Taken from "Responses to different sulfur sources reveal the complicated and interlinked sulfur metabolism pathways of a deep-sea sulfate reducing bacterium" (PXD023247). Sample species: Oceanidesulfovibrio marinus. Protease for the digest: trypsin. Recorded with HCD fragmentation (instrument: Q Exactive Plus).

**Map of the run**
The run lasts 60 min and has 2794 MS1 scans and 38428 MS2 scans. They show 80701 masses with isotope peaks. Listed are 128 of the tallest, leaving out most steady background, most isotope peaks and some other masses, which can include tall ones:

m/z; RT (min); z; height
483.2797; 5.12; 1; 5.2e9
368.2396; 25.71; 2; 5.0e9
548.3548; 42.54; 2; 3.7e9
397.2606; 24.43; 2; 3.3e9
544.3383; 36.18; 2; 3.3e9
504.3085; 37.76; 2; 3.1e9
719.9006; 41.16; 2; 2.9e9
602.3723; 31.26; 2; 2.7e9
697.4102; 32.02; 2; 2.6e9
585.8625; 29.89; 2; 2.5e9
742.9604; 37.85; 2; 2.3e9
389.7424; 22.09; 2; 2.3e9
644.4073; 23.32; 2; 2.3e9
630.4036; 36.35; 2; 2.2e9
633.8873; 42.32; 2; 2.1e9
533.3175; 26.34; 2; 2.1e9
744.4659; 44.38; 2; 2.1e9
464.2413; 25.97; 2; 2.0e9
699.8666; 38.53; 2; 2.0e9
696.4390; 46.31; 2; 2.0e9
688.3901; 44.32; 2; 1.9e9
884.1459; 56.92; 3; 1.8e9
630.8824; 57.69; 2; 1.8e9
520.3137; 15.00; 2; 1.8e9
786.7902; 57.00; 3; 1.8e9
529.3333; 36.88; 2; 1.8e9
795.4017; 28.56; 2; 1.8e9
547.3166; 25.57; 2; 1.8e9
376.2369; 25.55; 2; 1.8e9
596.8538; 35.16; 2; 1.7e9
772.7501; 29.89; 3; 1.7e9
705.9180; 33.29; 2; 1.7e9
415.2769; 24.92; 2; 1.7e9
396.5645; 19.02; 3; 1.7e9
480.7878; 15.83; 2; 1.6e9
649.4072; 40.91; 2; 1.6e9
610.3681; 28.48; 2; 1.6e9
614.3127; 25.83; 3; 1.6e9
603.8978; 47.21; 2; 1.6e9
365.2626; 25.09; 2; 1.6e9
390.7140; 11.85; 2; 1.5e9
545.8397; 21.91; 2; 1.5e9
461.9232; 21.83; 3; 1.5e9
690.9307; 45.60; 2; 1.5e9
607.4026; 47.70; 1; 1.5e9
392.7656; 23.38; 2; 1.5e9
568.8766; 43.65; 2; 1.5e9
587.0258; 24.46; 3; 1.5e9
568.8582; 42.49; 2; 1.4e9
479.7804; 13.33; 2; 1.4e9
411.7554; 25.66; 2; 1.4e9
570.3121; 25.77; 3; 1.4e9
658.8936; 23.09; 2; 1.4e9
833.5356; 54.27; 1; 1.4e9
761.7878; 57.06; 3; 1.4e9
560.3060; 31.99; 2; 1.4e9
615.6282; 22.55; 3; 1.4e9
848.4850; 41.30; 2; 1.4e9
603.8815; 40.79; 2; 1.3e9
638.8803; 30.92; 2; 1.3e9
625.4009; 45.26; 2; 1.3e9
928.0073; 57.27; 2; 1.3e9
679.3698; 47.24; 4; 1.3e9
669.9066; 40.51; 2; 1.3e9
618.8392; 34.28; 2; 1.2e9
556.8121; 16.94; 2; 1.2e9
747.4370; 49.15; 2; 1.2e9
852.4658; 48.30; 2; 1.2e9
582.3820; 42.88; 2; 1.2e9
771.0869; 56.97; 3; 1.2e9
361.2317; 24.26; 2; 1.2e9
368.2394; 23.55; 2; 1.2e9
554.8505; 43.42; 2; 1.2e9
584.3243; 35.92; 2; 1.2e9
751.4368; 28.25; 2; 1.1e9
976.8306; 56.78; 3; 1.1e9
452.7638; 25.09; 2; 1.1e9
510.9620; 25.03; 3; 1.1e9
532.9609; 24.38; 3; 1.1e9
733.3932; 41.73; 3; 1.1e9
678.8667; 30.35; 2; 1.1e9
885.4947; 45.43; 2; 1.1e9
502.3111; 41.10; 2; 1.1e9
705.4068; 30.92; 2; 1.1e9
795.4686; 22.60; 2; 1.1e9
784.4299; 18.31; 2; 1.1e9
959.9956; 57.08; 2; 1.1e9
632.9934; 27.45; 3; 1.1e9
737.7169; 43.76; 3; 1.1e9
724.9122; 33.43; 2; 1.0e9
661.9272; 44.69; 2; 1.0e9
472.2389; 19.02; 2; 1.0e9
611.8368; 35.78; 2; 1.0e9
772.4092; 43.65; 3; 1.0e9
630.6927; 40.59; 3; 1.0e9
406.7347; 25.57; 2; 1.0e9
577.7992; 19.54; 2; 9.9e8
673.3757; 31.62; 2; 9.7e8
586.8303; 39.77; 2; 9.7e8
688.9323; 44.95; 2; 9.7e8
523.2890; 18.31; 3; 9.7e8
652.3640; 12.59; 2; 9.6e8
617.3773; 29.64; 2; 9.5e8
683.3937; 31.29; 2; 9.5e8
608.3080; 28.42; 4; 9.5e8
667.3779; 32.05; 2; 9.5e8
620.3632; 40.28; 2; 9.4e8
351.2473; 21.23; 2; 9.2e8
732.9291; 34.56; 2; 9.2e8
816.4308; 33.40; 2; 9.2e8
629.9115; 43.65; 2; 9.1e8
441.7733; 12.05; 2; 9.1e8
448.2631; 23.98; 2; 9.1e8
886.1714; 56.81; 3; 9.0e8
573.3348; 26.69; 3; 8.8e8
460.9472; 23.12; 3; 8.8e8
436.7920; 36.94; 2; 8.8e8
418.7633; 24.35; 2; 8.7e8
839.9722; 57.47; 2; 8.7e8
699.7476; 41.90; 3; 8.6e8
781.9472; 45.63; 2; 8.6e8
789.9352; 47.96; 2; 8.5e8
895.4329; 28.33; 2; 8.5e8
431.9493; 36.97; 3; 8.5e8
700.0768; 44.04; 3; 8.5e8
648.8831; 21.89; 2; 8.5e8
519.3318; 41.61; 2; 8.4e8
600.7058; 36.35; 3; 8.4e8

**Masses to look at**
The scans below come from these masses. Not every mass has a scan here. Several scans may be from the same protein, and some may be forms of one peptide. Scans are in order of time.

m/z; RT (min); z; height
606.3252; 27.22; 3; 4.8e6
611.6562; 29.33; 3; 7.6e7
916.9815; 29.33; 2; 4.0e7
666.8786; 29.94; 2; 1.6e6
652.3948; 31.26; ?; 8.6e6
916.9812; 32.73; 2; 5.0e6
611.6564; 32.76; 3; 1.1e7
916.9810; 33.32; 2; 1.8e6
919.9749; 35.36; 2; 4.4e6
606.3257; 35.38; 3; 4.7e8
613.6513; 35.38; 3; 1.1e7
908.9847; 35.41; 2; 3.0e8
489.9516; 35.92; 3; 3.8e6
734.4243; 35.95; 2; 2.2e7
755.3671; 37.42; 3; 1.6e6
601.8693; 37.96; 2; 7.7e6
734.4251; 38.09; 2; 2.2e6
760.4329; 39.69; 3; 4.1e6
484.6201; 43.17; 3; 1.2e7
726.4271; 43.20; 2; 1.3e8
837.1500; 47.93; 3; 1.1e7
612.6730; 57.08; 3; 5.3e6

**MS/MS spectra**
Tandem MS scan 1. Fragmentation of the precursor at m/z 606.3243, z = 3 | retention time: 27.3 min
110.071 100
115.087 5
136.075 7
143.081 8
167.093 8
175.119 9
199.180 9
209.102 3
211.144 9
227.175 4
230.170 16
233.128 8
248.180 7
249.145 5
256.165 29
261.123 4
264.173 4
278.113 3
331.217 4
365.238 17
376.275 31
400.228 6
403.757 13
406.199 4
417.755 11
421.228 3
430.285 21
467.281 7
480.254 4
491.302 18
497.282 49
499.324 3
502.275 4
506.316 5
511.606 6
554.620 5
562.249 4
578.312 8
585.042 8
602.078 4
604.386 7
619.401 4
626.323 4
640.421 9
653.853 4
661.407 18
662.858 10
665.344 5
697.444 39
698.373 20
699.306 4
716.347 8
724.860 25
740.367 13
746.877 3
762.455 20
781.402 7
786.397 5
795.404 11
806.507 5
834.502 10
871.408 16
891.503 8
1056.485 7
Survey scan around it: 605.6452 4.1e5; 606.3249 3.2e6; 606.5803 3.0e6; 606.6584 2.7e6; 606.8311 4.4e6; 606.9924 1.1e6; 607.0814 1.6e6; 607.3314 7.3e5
ID: (tmt)-AALIYGQMNEPPGAR
Confidence: near certain
Other possibilities: none
Protein: ATP synthase subunit beta (atpD, A0A6P1ZNR4)
Fragment annotation:
497.282 → y5
871.408 → y8
230.170 → whole tag
740.367 → y7
175.119 → y1
1056.485 → y10
136.075 → imm(Y)
400.228 → y4
249.145 → y5 2+
480.254 → y5-NH3
626.323 → y6
Looks chimeric with: (tmt)-TVPLGHPYTEAHETGLDK(tmt) [z=4] - y1 376.275, b2 430.285, y2 491.302, y3 604.386, b4 640.421, y4 661.407, b5 697.444, y5 762.455, b6 834.502, y6 891.503

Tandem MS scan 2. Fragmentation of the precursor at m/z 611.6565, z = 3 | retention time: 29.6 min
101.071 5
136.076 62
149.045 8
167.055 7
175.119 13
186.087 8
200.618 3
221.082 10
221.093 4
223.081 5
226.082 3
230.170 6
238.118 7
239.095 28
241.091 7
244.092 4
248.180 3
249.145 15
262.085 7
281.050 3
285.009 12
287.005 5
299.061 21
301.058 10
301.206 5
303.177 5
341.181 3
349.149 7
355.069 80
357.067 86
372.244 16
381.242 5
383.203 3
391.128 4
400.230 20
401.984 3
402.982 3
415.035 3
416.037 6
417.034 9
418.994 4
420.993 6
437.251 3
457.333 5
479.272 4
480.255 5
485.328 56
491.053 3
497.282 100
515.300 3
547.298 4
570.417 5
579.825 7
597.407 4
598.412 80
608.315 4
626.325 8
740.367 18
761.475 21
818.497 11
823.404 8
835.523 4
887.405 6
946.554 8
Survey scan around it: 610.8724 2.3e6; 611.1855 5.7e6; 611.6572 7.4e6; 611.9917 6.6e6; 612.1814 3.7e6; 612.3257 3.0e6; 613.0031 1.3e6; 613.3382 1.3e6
Against scan 1, the neutral mass is about 16.00 Da heavier. Shared peaks include scan 1's y1, y4, y5, y5 2+, y6 and y7. Moved by the same mass: that scan's y8 to 887.405.
ID: (tmt)-AALIYGQM(ox)NEPPGAR
Confidence: near certain
Other possibilities: none
Protein: ATP synthase subunit beta (atpD, A0A6P1ZNR4)
Fragment annotation:
497.282 → y5
598.412 → b4
136.076 → imm(Y)
485.328 → b3
761.475 → b5
400.230 → y4
740.367 → y7
372.244 → b2
249.145 → y5 2+
175.119 → y1
818.497 → b6
946.554 → b7
186.087 → internal GQ
823.404 → y8-CH4SO
626.325 → y6
349.149 → internal YGQ
262.085 → internal M(ox)N
887.405 → y8
230.170 → whole tag
301.206 → b1
480.255 → y5-NH3
570.417 → a4
101.071 → imm(Q)
303.177 → y3
457.333 → a3
221.093 → internal YG
391.128 → internal M(ox)NE
244.092 → internal NE
608.315 → y6-H2O
200.618 → y4 2+
226.082 → internal NE-H2O
383.203 → y4-NH3

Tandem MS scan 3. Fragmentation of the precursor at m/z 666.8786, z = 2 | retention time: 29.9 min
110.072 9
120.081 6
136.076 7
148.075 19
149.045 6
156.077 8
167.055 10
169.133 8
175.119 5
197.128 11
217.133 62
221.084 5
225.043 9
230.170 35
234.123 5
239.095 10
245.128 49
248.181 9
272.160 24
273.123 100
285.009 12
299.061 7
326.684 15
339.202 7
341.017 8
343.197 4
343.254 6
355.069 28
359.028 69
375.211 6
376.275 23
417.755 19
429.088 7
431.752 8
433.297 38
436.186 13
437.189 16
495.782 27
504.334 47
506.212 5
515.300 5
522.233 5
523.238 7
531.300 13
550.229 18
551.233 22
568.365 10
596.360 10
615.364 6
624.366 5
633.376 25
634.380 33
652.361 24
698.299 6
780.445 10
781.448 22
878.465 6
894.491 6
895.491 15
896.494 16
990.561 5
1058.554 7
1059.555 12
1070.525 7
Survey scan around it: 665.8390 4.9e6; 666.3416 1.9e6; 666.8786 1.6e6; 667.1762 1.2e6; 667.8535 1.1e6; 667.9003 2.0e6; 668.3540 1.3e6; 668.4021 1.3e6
ID: (tmt)-DLGHPIQAPVG
Confidence: likely
Other possibilities: none
Protein: ATP synthase subunit beta (atpD, A0A6P1ZNR4), if the peptide is right
Fragment annotation:
230.170 → whole tag
495.782 → b7 2+
272.160 → y3
652.361 → b4
531.300 → b8 2+
110.072 → imm(H)
431.752 → b6 2+
375.211 → b5 2+
515.300 → b3
624.366 → a4
990.561 → b7
343.197 → y4

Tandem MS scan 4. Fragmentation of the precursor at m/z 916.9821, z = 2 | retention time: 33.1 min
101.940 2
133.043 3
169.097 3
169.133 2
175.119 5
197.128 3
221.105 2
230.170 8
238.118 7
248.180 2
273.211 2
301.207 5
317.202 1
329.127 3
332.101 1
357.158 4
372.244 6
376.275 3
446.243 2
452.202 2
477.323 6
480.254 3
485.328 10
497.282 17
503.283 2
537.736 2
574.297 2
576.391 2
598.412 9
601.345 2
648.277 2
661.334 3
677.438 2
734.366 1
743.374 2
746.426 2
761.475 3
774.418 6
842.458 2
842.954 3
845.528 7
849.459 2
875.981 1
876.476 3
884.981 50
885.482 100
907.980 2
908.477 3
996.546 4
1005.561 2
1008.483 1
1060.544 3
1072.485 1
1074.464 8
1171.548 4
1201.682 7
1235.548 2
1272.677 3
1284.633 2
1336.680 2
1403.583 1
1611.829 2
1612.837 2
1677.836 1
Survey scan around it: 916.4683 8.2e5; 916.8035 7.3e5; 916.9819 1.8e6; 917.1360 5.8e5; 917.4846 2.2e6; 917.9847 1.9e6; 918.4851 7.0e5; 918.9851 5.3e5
Same neutral mass as scan 2, in a different charge state, but 3 min later. The peaks in common include scan 2's b1, b2, b3, b4, b5, y1 and y5.
ID: (tmt)-AALIYGQM(ox)NEPPGAR
Confidence: near certain
Other possibilities: none
Protein: ATP synthase subunit beta (atpD, A0A6P1ZNR4)
Fragment annotation:
885.482 → precursor-CH4SO 2+ iso1
884.981 → precursor-CH4SO 2+
497.282 → y5
485.328 → b3
598.412 → b4
230.170 → whole tag
372.244 → b2
301.207 → b1
175.119 → y1
1171.548 → y11-CH4SO
1272.677 → b10-CH4SO
761.475 → b5
480.254 → y5-NH3
273.211 → a1
1336.680 → b10
1235.548 → y11
907.980 → precursor-H2O 2+
1284.633 → y12-CH4SO
1008.483 → y10-CH4SO
1072.485 → y10

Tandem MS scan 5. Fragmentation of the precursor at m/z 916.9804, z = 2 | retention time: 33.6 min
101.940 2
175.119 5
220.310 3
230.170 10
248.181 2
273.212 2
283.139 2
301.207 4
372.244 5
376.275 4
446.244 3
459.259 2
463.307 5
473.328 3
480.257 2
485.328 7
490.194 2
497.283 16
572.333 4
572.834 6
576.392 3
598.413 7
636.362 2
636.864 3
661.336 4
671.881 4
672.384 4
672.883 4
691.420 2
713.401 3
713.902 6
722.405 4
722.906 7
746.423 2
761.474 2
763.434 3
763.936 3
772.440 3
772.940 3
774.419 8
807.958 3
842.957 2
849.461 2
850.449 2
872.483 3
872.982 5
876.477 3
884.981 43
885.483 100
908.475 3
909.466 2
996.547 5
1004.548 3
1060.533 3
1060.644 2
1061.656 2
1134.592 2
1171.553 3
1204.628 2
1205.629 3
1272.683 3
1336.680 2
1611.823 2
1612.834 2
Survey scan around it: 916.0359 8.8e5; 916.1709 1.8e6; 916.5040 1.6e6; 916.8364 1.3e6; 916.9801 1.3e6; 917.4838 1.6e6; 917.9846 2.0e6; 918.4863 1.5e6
The same neutral mass as scan 2, in a different charge state, but 4 min later. Recurring here: that scan's b1, b2, b3, b4, b5, y1 and y5.
ID: (tmt)-AALIYGQM(ox)NEPPGAR
Confidence: near certain
Other possibilities: none
Protein: ATP synthase subunit beta (atpD, A0A6P1ZNR4)
Fragment annotation:
884.981 → precursor-CH4SO 2+
497.283 → y5
230.170 → whole tag
485.328 → b3
598.413 → b4
372.244 → b2
175.119 → y1
301.207 → b1
1272.683 → b10-CH4SO
1171.553 → y11-CH4SO
761.474 → b5
480.257 → y5-NH3
1336.680 → b10
273.212 → a1
Looks chimeric with: (tmt)-C(cam)K(tmt)PLADAGATVAESPEDISK(tmt) [z=3] - y1 376.275, y2 463.307, y3 576.392, y4 691.420, y7 1004.548, y9 1204.628

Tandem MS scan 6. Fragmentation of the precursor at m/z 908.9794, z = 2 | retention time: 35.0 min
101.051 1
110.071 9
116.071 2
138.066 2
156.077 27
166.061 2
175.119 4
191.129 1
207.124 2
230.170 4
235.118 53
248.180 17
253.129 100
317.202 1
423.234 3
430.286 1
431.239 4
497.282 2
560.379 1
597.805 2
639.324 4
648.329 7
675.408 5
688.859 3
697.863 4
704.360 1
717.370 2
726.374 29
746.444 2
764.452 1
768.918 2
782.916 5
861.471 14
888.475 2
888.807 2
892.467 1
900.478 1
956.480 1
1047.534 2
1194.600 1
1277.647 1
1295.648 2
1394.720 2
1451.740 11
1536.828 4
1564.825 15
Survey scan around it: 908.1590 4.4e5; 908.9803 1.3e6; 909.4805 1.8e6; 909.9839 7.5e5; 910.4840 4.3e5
ID: (tmt)-AALIYGQMNEPPGAR
Confidence: toss-up
Other possibilities: none
Protein: ATP synthase subunit beta (atpD, A0A6P1ZNR4), if the peptide is right
Fragment annotation:
175.119 → y1
230.170 → whole tag
497.282 → y5
900.478 → precursor-NH3 2+

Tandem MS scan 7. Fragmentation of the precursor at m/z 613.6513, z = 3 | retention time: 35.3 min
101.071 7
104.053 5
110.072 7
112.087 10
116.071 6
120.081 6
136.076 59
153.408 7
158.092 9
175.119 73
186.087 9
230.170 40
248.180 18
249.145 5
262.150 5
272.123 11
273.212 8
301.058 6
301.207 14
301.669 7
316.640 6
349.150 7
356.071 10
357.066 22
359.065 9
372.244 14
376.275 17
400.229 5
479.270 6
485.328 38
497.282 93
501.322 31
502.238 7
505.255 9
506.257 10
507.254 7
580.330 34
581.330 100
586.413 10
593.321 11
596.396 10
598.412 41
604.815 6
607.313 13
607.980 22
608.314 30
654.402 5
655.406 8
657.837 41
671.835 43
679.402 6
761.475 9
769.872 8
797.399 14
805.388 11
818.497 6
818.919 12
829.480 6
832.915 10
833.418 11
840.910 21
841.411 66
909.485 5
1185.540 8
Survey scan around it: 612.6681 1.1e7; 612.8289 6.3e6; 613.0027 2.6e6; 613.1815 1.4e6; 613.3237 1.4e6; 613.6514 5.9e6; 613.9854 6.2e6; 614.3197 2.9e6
Against scan 1, the neutral mass is about 21.98 Da heavier. The peaks in common include scan 1's y1, y4, y5 and y5 2+.
ID: (tmt)-AALIYGQMNEPPGAR with a sodium ion in place of a proton (+21.982 Da); the site is not settled
Confidence: very likely
Other possibilities: none
Protein: ATP synthase subunit beta (atpD, A0A6P1ZNR4)
Fragment annotation:
497.282 → y5
175.119 → y1
136.076 → imm(Y)
598.412 → b4
230.170 → whole tag
485.328 → b3
608.314 → precursor-NH3 3+ iso1
607.980 → precursor-NH3 3+
372.244 → b2
301.207 → b1
112.087 → imm(R-NH3)
761.475 → b5
158.092 → y1-NH3
769.872 → y14 2+
273.212 → a1
101.071 → imm(Q)
349.150 → internal YGQ
818.497 → b6
104.053 → imm(M)
400.229 → y4
249.145 → y5 2+

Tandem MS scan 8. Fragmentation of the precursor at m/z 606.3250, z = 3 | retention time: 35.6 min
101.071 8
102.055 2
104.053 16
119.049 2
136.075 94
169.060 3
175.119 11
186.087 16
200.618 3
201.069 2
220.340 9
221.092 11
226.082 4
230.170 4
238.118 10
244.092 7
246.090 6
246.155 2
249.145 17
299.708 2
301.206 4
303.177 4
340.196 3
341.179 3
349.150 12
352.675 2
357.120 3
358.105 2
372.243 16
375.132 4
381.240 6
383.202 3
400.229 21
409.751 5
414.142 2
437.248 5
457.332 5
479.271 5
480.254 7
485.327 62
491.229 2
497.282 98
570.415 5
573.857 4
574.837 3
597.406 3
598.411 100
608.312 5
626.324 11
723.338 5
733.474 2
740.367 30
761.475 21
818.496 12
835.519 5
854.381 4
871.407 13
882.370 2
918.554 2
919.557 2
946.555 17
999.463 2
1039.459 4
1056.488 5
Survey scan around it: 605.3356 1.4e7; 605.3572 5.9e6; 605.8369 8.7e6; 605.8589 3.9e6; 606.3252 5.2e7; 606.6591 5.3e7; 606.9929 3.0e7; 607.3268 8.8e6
Same precursor as scan 1, but 8 min later. Recurring here: scan 1's y1, y4, y5, y5 2+, y6, y7, y8 and y10.
ID: (tmt)-AALIYGQMNEPPGAR
Confidence: near certain
Other possibilities: none
Protein: ATP synthase subunit beta (atpD, A0A6P1ZNR4)
Fragment annotation:
598.411 → b4
497.282 → y5
136.075 → imm(Y)
485.327 → b3
740.367 → y7
761.475 → b5
400.229 → y4
249.145 → y5 2+
946.555 → b7
186.087 → internal GQ
372.243 → b2
104.053 → imm(M)
871.407 → y8
818.496 → b6
349.150 → internal YGQ
626.324 → y6
175.119 → y1
221.092 → internal YG
101.071 → imm(Q)
480.254 → y5-NH3
244.092 → internal NE
246.090 → internal MN
723.338 → y7-NH3
1056.488 → y10
570.415 → a4
608.312 → y6-H2O
457.332 → a3
226.082 → internal NE-H2O
301.206 → b1
1039.459 → y10-NH3
303.177 → y3
854.381 → y8-NH3
230.170 → whole tag
375.132 → internal MNE
200.618 → y4 2+
383.202 → y4-NH3
357.120 → internal MNE-H2O
491.229 → y9-H2O 2+
919.557 → a7 iso1
918.554 → a7
999.463 → y9
733.474 → a5
102.055 → imm(E)
246.155 → y2

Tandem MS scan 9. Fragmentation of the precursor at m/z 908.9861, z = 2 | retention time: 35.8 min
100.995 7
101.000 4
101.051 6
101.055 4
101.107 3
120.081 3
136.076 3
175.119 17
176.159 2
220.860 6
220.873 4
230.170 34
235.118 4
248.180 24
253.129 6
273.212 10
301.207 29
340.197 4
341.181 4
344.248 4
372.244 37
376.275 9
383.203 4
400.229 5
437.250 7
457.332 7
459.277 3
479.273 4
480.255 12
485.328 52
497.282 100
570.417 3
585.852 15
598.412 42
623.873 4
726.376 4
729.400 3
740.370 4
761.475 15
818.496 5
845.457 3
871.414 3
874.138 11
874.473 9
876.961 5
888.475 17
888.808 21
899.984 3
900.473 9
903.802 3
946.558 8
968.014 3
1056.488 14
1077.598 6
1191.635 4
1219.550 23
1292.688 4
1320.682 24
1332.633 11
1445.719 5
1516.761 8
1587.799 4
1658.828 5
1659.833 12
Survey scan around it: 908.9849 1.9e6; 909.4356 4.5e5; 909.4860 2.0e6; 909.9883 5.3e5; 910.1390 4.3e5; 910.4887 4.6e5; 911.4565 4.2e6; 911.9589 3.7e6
The same neutral mass as scan 8, in a different charge state and at about the same time. The peaks in common include that scan's b6, b7, y1, y4, y5, y7, y8 and y10.
ID: (tmt)-AALIYGQMNEPPGAR
Confidence: near certain
Other possibilities: none
Protein: ATP synthase subunit beta (atpD, A0A6P1ZNR4)
Fragment annotation:
497.282 → y5
485.328 → b3
598.412 → b4
372.244 → b2
230.170 → whole tag
301.207 → b1
1320.682 → b10
1219.550 → y11
175.119 → y1
761.475 → b5
1056.488 → y10
480.255 → y5-NH3
1332.633 → y12
273.212 → a1
900.473 → precursor-NH3 2+
1516.761 → y14
946.558 → b7
457.332 → a3
1077.598 → b8
400.229 → y4
1445.719 → y13
818.496 → b6
740.370 → y7
383.203 → y4-NH3
1292.688 → a10
1191.635 → b9
344.248 → a2
899.984 → precursor-H2O 2+
570.417 → a4
871.414 → y8
136.076 → imm(Y)

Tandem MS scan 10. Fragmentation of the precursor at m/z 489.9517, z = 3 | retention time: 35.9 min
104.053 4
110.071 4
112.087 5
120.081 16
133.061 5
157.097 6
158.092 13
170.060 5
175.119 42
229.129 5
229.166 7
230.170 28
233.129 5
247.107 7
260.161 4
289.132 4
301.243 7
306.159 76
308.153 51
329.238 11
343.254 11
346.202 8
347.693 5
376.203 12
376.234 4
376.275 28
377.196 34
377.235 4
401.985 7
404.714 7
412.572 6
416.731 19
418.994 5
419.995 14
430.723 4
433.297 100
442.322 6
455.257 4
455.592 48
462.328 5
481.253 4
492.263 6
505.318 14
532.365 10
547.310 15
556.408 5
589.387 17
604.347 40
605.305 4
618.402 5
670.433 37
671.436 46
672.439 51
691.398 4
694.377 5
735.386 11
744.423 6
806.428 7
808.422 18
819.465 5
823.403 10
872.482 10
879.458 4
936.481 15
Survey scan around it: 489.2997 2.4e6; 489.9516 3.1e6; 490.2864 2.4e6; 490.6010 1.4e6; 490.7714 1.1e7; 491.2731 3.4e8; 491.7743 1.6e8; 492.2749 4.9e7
ID: (tmt)-M(ox)GLFGGAGVGK(tmt)
Confidence: near certain
Other possibilities: none
Protein: ATP synthase subunit beta (atpD, A0A6P1ZNR4)
Fragment annotation:
433.297 → y2
376.275 → y1
230.170 → whole tag
808.422 → b6
589.387 → y4
120.081 → imm(F)
936.481 → b8
547.310 → b3
532.365 → y3
872.482 → b8-CH4SO
744.423 → b6-CH4SO
694.377 → b4
104.053 → imm(M)
879.458 → b7

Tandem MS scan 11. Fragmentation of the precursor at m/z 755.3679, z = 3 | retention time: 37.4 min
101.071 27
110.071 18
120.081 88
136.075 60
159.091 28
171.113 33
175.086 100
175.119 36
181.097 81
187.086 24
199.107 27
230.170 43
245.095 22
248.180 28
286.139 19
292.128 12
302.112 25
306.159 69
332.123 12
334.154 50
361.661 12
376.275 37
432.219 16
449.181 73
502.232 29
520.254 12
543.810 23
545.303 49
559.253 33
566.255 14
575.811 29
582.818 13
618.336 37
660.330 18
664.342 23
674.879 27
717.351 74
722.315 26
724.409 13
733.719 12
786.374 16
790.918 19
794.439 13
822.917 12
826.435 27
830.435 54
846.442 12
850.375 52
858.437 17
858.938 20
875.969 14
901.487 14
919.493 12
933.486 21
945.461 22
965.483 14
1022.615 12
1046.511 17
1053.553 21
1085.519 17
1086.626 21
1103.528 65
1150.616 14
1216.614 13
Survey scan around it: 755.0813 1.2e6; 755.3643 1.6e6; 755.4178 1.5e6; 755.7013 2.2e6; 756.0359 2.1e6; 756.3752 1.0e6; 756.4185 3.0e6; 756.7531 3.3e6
ID: M(ox)PSAVGYQPTLGTDLGDLQER
Confidence: near certain
Other possibilities: none
Protein: ATP synthase subunit beta (atpD, A0A6P1ZNR4)
Fragment annotation:
181.097 → b2-CH4SO
717.351 → y6
1103.528 → y10
136.075 → imm(Y)
830.435 → y7
850.375 → b8
545.303 → y4
175.119 → y1
559.253 → b6
502.232 → b5
101.071 → imm(Q)
722.315 → b7
945.461 → y8
245.095 → b2
286.139 → internal DLG
660.330 → y5
1085.519 → y10-H2O
1046.511 → y9
786.374 → b8-CH4SO
432.219 → y3
1216.614 → y11
332.123 → b3

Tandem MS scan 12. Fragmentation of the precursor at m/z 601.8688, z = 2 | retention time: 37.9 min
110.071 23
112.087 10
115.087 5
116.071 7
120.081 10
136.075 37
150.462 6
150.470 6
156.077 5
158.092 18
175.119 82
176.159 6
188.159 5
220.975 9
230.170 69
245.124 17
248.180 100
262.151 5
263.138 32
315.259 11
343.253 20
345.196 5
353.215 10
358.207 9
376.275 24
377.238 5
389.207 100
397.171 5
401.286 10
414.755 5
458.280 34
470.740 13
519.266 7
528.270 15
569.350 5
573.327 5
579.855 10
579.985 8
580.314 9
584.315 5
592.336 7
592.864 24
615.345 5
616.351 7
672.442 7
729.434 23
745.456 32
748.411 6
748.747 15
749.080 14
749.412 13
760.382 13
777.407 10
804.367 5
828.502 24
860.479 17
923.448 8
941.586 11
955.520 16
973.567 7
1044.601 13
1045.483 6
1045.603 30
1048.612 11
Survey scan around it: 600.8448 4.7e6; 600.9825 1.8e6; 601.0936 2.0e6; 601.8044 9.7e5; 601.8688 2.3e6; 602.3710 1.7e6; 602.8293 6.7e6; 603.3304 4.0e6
ID: (tmt)-LDGTLVLSR
Confidence: near certain
Other possibilities: none
Protein: ATP synthase subunit beta (atpD, A0A6P1ZNR4)
Fragment annotation:
175.119 → y1
230.170 → whole tag
458.280 → b2
745.456 → y7
828.502 → b6
592.864 → precursor-H2O 2+
729.434 → b5
343.253 → b1
158.092 → y1-NH3
245.124 → y2-NH3
860.479 → y8
941.586 → b7
315.259 → a1
112.087 → imm(R-NH3)
358.207 → y3-NH3
616.351 → b4
262.151 → y2

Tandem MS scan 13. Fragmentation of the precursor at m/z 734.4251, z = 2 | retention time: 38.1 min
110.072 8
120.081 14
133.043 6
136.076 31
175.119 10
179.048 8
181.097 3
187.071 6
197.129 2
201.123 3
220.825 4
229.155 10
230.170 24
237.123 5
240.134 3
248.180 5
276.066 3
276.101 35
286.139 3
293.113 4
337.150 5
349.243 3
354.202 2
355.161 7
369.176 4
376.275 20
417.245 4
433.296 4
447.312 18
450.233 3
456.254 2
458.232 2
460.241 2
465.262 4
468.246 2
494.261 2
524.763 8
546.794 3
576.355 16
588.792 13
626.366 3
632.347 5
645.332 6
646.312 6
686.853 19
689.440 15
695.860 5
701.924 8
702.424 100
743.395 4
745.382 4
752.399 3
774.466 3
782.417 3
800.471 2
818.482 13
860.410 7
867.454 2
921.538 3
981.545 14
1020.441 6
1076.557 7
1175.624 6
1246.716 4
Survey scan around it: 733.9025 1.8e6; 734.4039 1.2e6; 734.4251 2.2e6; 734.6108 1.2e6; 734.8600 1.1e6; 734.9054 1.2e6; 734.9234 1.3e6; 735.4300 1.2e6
ID: (tmt)-M(ox)GLFGGAGVGK(tmt)
Confidence: very likely
Other possibilities: none
Protein: ATP synthase subunit beta (atpD, A0A6P1ZNR4)
Fragment annotation:
702.424 → precursor-CH4SO 2+
230.170 → whole tag
376.275 → y1
120.081 → imm(F)
433.296 → y2
774.466 → y7
921.538 → y8

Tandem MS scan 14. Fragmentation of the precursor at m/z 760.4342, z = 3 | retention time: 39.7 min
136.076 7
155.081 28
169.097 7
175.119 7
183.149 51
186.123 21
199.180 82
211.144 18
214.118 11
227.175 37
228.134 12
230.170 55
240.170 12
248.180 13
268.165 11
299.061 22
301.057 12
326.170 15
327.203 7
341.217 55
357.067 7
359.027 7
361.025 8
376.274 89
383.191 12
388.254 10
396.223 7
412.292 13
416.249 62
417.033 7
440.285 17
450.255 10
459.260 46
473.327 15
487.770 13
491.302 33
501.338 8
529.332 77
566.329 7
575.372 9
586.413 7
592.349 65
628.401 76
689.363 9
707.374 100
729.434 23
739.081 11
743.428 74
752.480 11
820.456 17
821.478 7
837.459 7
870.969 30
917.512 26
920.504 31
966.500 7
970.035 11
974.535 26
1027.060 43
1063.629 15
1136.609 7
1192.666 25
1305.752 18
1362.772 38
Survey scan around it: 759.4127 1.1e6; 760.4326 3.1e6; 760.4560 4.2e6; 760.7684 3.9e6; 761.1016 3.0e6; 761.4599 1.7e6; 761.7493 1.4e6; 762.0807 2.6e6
ID: IINVVGRPVDELGPIDTDK(tmt)
Confidence: near certain
Other possibilities: none
Protein: ATP synthase subunit beta (atpD, A0A6P1ZNR4)
Fragment annotation:
707.374 → y4
376.274 → y1
199.180 → a2
592.349 → y3
341.217 → b3
230.170 → whole tag
183.149 → internal PI-CO
459.260 → y6 2+
1027.060 → y17 2+
1362.772 → b13
227.175 → b2
491.302 → y2
920.504 → y15 2+
870.969 → y14 2+
155.081 → internal GP
917.512 → y6
974.535 → y7
1192.666 → b11
186.123 → internal NV-CO
211.144 → internal PI
1305.752 → b12
440.285 → b4
820.456 → y5
1063.629 → b10
326.170 → internal PID
487.770 → y7 2+
412.292 → a4
228.134 → internal IN
383.191 → internal GPID
752.480 → b7
214.118 → internal NV
268.165 → internal LGP
970.035 → y16 2+
450.255 → y6-H2O 2+
689.363 → y4-H2O
327.203 → internal INV

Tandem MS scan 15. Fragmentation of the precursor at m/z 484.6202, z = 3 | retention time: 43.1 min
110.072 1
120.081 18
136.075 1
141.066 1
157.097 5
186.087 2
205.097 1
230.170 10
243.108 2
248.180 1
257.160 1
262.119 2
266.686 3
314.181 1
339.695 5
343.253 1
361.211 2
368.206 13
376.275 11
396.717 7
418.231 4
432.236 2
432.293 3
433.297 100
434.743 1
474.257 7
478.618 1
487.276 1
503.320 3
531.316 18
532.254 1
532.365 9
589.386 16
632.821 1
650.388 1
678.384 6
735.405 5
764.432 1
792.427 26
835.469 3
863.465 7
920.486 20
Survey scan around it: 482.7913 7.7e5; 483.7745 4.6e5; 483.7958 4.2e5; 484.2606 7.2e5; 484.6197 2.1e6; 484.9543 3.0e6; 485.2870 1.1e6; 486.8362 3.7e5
Compared with scan 10, the neutral mass is about 15.99 Da lighter. Shared peaks include that scan's y1, y2, y3 and y4. Moved by the same mass: scan 10's b3 to 531.316, b4 to 678.384, b6 to 792.427, b7 to 863.465, b8 to 920.486.
ID: (tmt)-MGLFGGAGVGK(tmt)
Confidence: near certain
Other possibilities: none
Protein: ATP synthase subunit beta (atpD, A0A6P1ZNR4)
Fragment annotation:
433.297 → y2
792.427 → b6
920.486 → b8
531.316 → b3
120.081 → imm(F)
589.386 → y4
376.275 → y1
230.170 → whole tag
532.365 → y3
863.465 → b7
678.384 → b4
157.097 → internal GV
735.405 → b5
418.231 → b2
835.469 → a7
503.320 → a3
266.686 → y3 2+
186.087 → internal GGA
361.211 → b1
243.108 → internal GGAG
262.119 → internal FGG
478.618 → precursor-H2O 3+
650.388 → a4
764.432 → a6
205.097 → internal FG

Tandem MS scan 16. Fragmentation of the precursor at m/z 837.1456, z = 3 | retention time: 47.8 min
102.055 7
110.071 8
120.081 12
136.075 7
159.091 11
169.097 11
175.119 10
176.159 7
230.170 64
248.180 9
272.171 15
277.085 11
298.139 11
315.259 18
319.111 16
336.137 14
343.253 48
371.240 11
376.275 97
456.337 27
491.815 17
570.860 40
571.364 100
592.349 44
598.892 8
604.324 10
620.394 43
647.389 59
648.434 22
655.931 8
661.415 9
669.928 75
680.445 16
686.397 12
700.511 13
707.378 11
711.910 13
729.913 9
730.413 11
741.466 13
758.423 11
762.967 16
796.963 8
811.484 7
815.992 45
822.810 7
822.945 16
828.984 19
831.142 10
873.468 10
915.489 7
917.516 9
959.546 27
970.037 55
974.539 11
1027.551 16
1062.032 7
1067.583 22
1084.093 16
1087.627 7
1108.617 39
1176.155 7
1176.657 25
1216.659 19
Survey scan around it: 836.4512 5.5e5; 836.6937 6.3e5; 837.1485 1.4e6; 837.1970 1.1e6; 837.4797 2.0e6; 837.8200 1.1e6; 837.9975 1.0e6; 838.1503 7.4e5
Relative to scan 14, the neutral mass is about 230.13 Da heavier. The peaks in common include scan 14's y1, y3, y4, y6, y7 and y16 2+. Moved by the same mass: that scan's b3 to 571.364.
ID: (tmt)-IIN(deam)VVGRPVDELGPIDTDK(tmt)
Confidence: near certain
Other possibilities: none
Protein: ATP synthase subunit beta (atpD, A0A6P1ZNR4)
Fragment annotation:
571.364 → b3
376.275 → y1
230.170 → whole tag
647.389 → b10 2+
970.037 → y16 2+
343.253 → b1
592.349 → y3
959.546 → b16 2+
456.337 → b2
1067.583 → b18 2+
1216.659 → y9
315.259 → a1
491.815 → b7 2+
1027.551 → y17 2+
1084.093 → y18 2+
711.910 → b11 2+
707.378 → y4
974.539 → y7
831.142 → precursor-H2O 3+
917.516 → y6
796.963 → b13 2+
102.055 → imm(E)
1087.627 → y8

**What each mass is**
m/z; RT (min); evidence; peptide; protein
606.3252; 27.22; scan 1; (tmt)-AALIYGQMNEPPGAR; atpD
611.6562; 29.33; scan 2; (tmt)-AALIYGQM(ox)NEPPGAR; atpD
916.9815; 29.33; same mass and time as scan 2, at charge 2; (tmt)-AALIYGQM(ox)NEPPGAR; atpD
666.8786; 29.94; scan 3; (tmt)-DLGHPIQAPVG (uncertain); atpD, if the peptide is right
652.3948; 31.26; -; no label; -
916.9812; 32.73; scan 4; (tmt)-AALIYGQM(ox)NEPPGAR; atpD
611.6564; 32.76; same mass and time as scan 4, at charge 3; (tmt)-AALIYGQM(ox)NEPPGAR; atpD
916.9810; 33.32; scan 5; (tmt)-AALIYGQM(ox)NEPPGAR; atpD
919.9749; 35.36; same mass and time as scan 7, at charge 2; (tmt)-AALIYGQMNEPPGAR with a sodium ion in place of a proton (+21.982 Da); the site is not settled; atpD
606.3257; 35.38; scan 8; (tmt)-AALIYGQMNEPPGAR; atpD
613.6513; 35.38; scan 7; (tmt)-AALIYGQMNEPPGAR plus a sodium ion in place of a proton (+21.982 Da), site not determined; atpD
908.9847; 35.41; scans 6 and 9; (tmt)-AALIYGQMNEPPGAR; atpD
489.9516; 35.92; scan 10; (tmt)-M(ox)GLFGGAGVGK(tmt); atpD
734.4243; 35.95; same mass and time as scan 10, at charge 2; (tmt)-M(ox)GLFGGAGVGK(tmt); atpD
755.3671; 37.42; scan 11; M(ox)PSAVGYQPTLGTDLGDLQER; atpD
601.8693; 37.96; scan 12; (tmt)-LDGTLVLSR; atpD
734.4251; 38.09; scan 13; (tmt)-M(ox)GLFGGAGVGK(tmt); atpD
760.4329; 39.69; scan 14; IINVVGRPVDELGPIDTDK(tmt); atpD
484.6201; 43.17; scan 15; (tmt)-MGLFGGAGVGK(tmt); atpD
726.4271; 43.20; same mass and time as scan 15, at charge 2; (tmt)-MGLFGGAGVGK(tmt); atpD
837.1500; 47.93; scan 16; (tmt)-IIN(deam)VVGRPVDELGPIDTDK(tmt); atpD
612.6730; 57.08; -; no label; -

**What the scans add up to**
- Scans 1, 2, 4, 5, 7, 8, 9, 10, 11, 12, 13, 14, 15 and 16: 5 peptides of ATP synthase subunit beta (atpD, A0A6P1ZNR4). These scans cover residues 94-112, 152-162, 209-223, 269-289 and 323-331 of its 471 residues. Scans 3 and 6 may belong here too.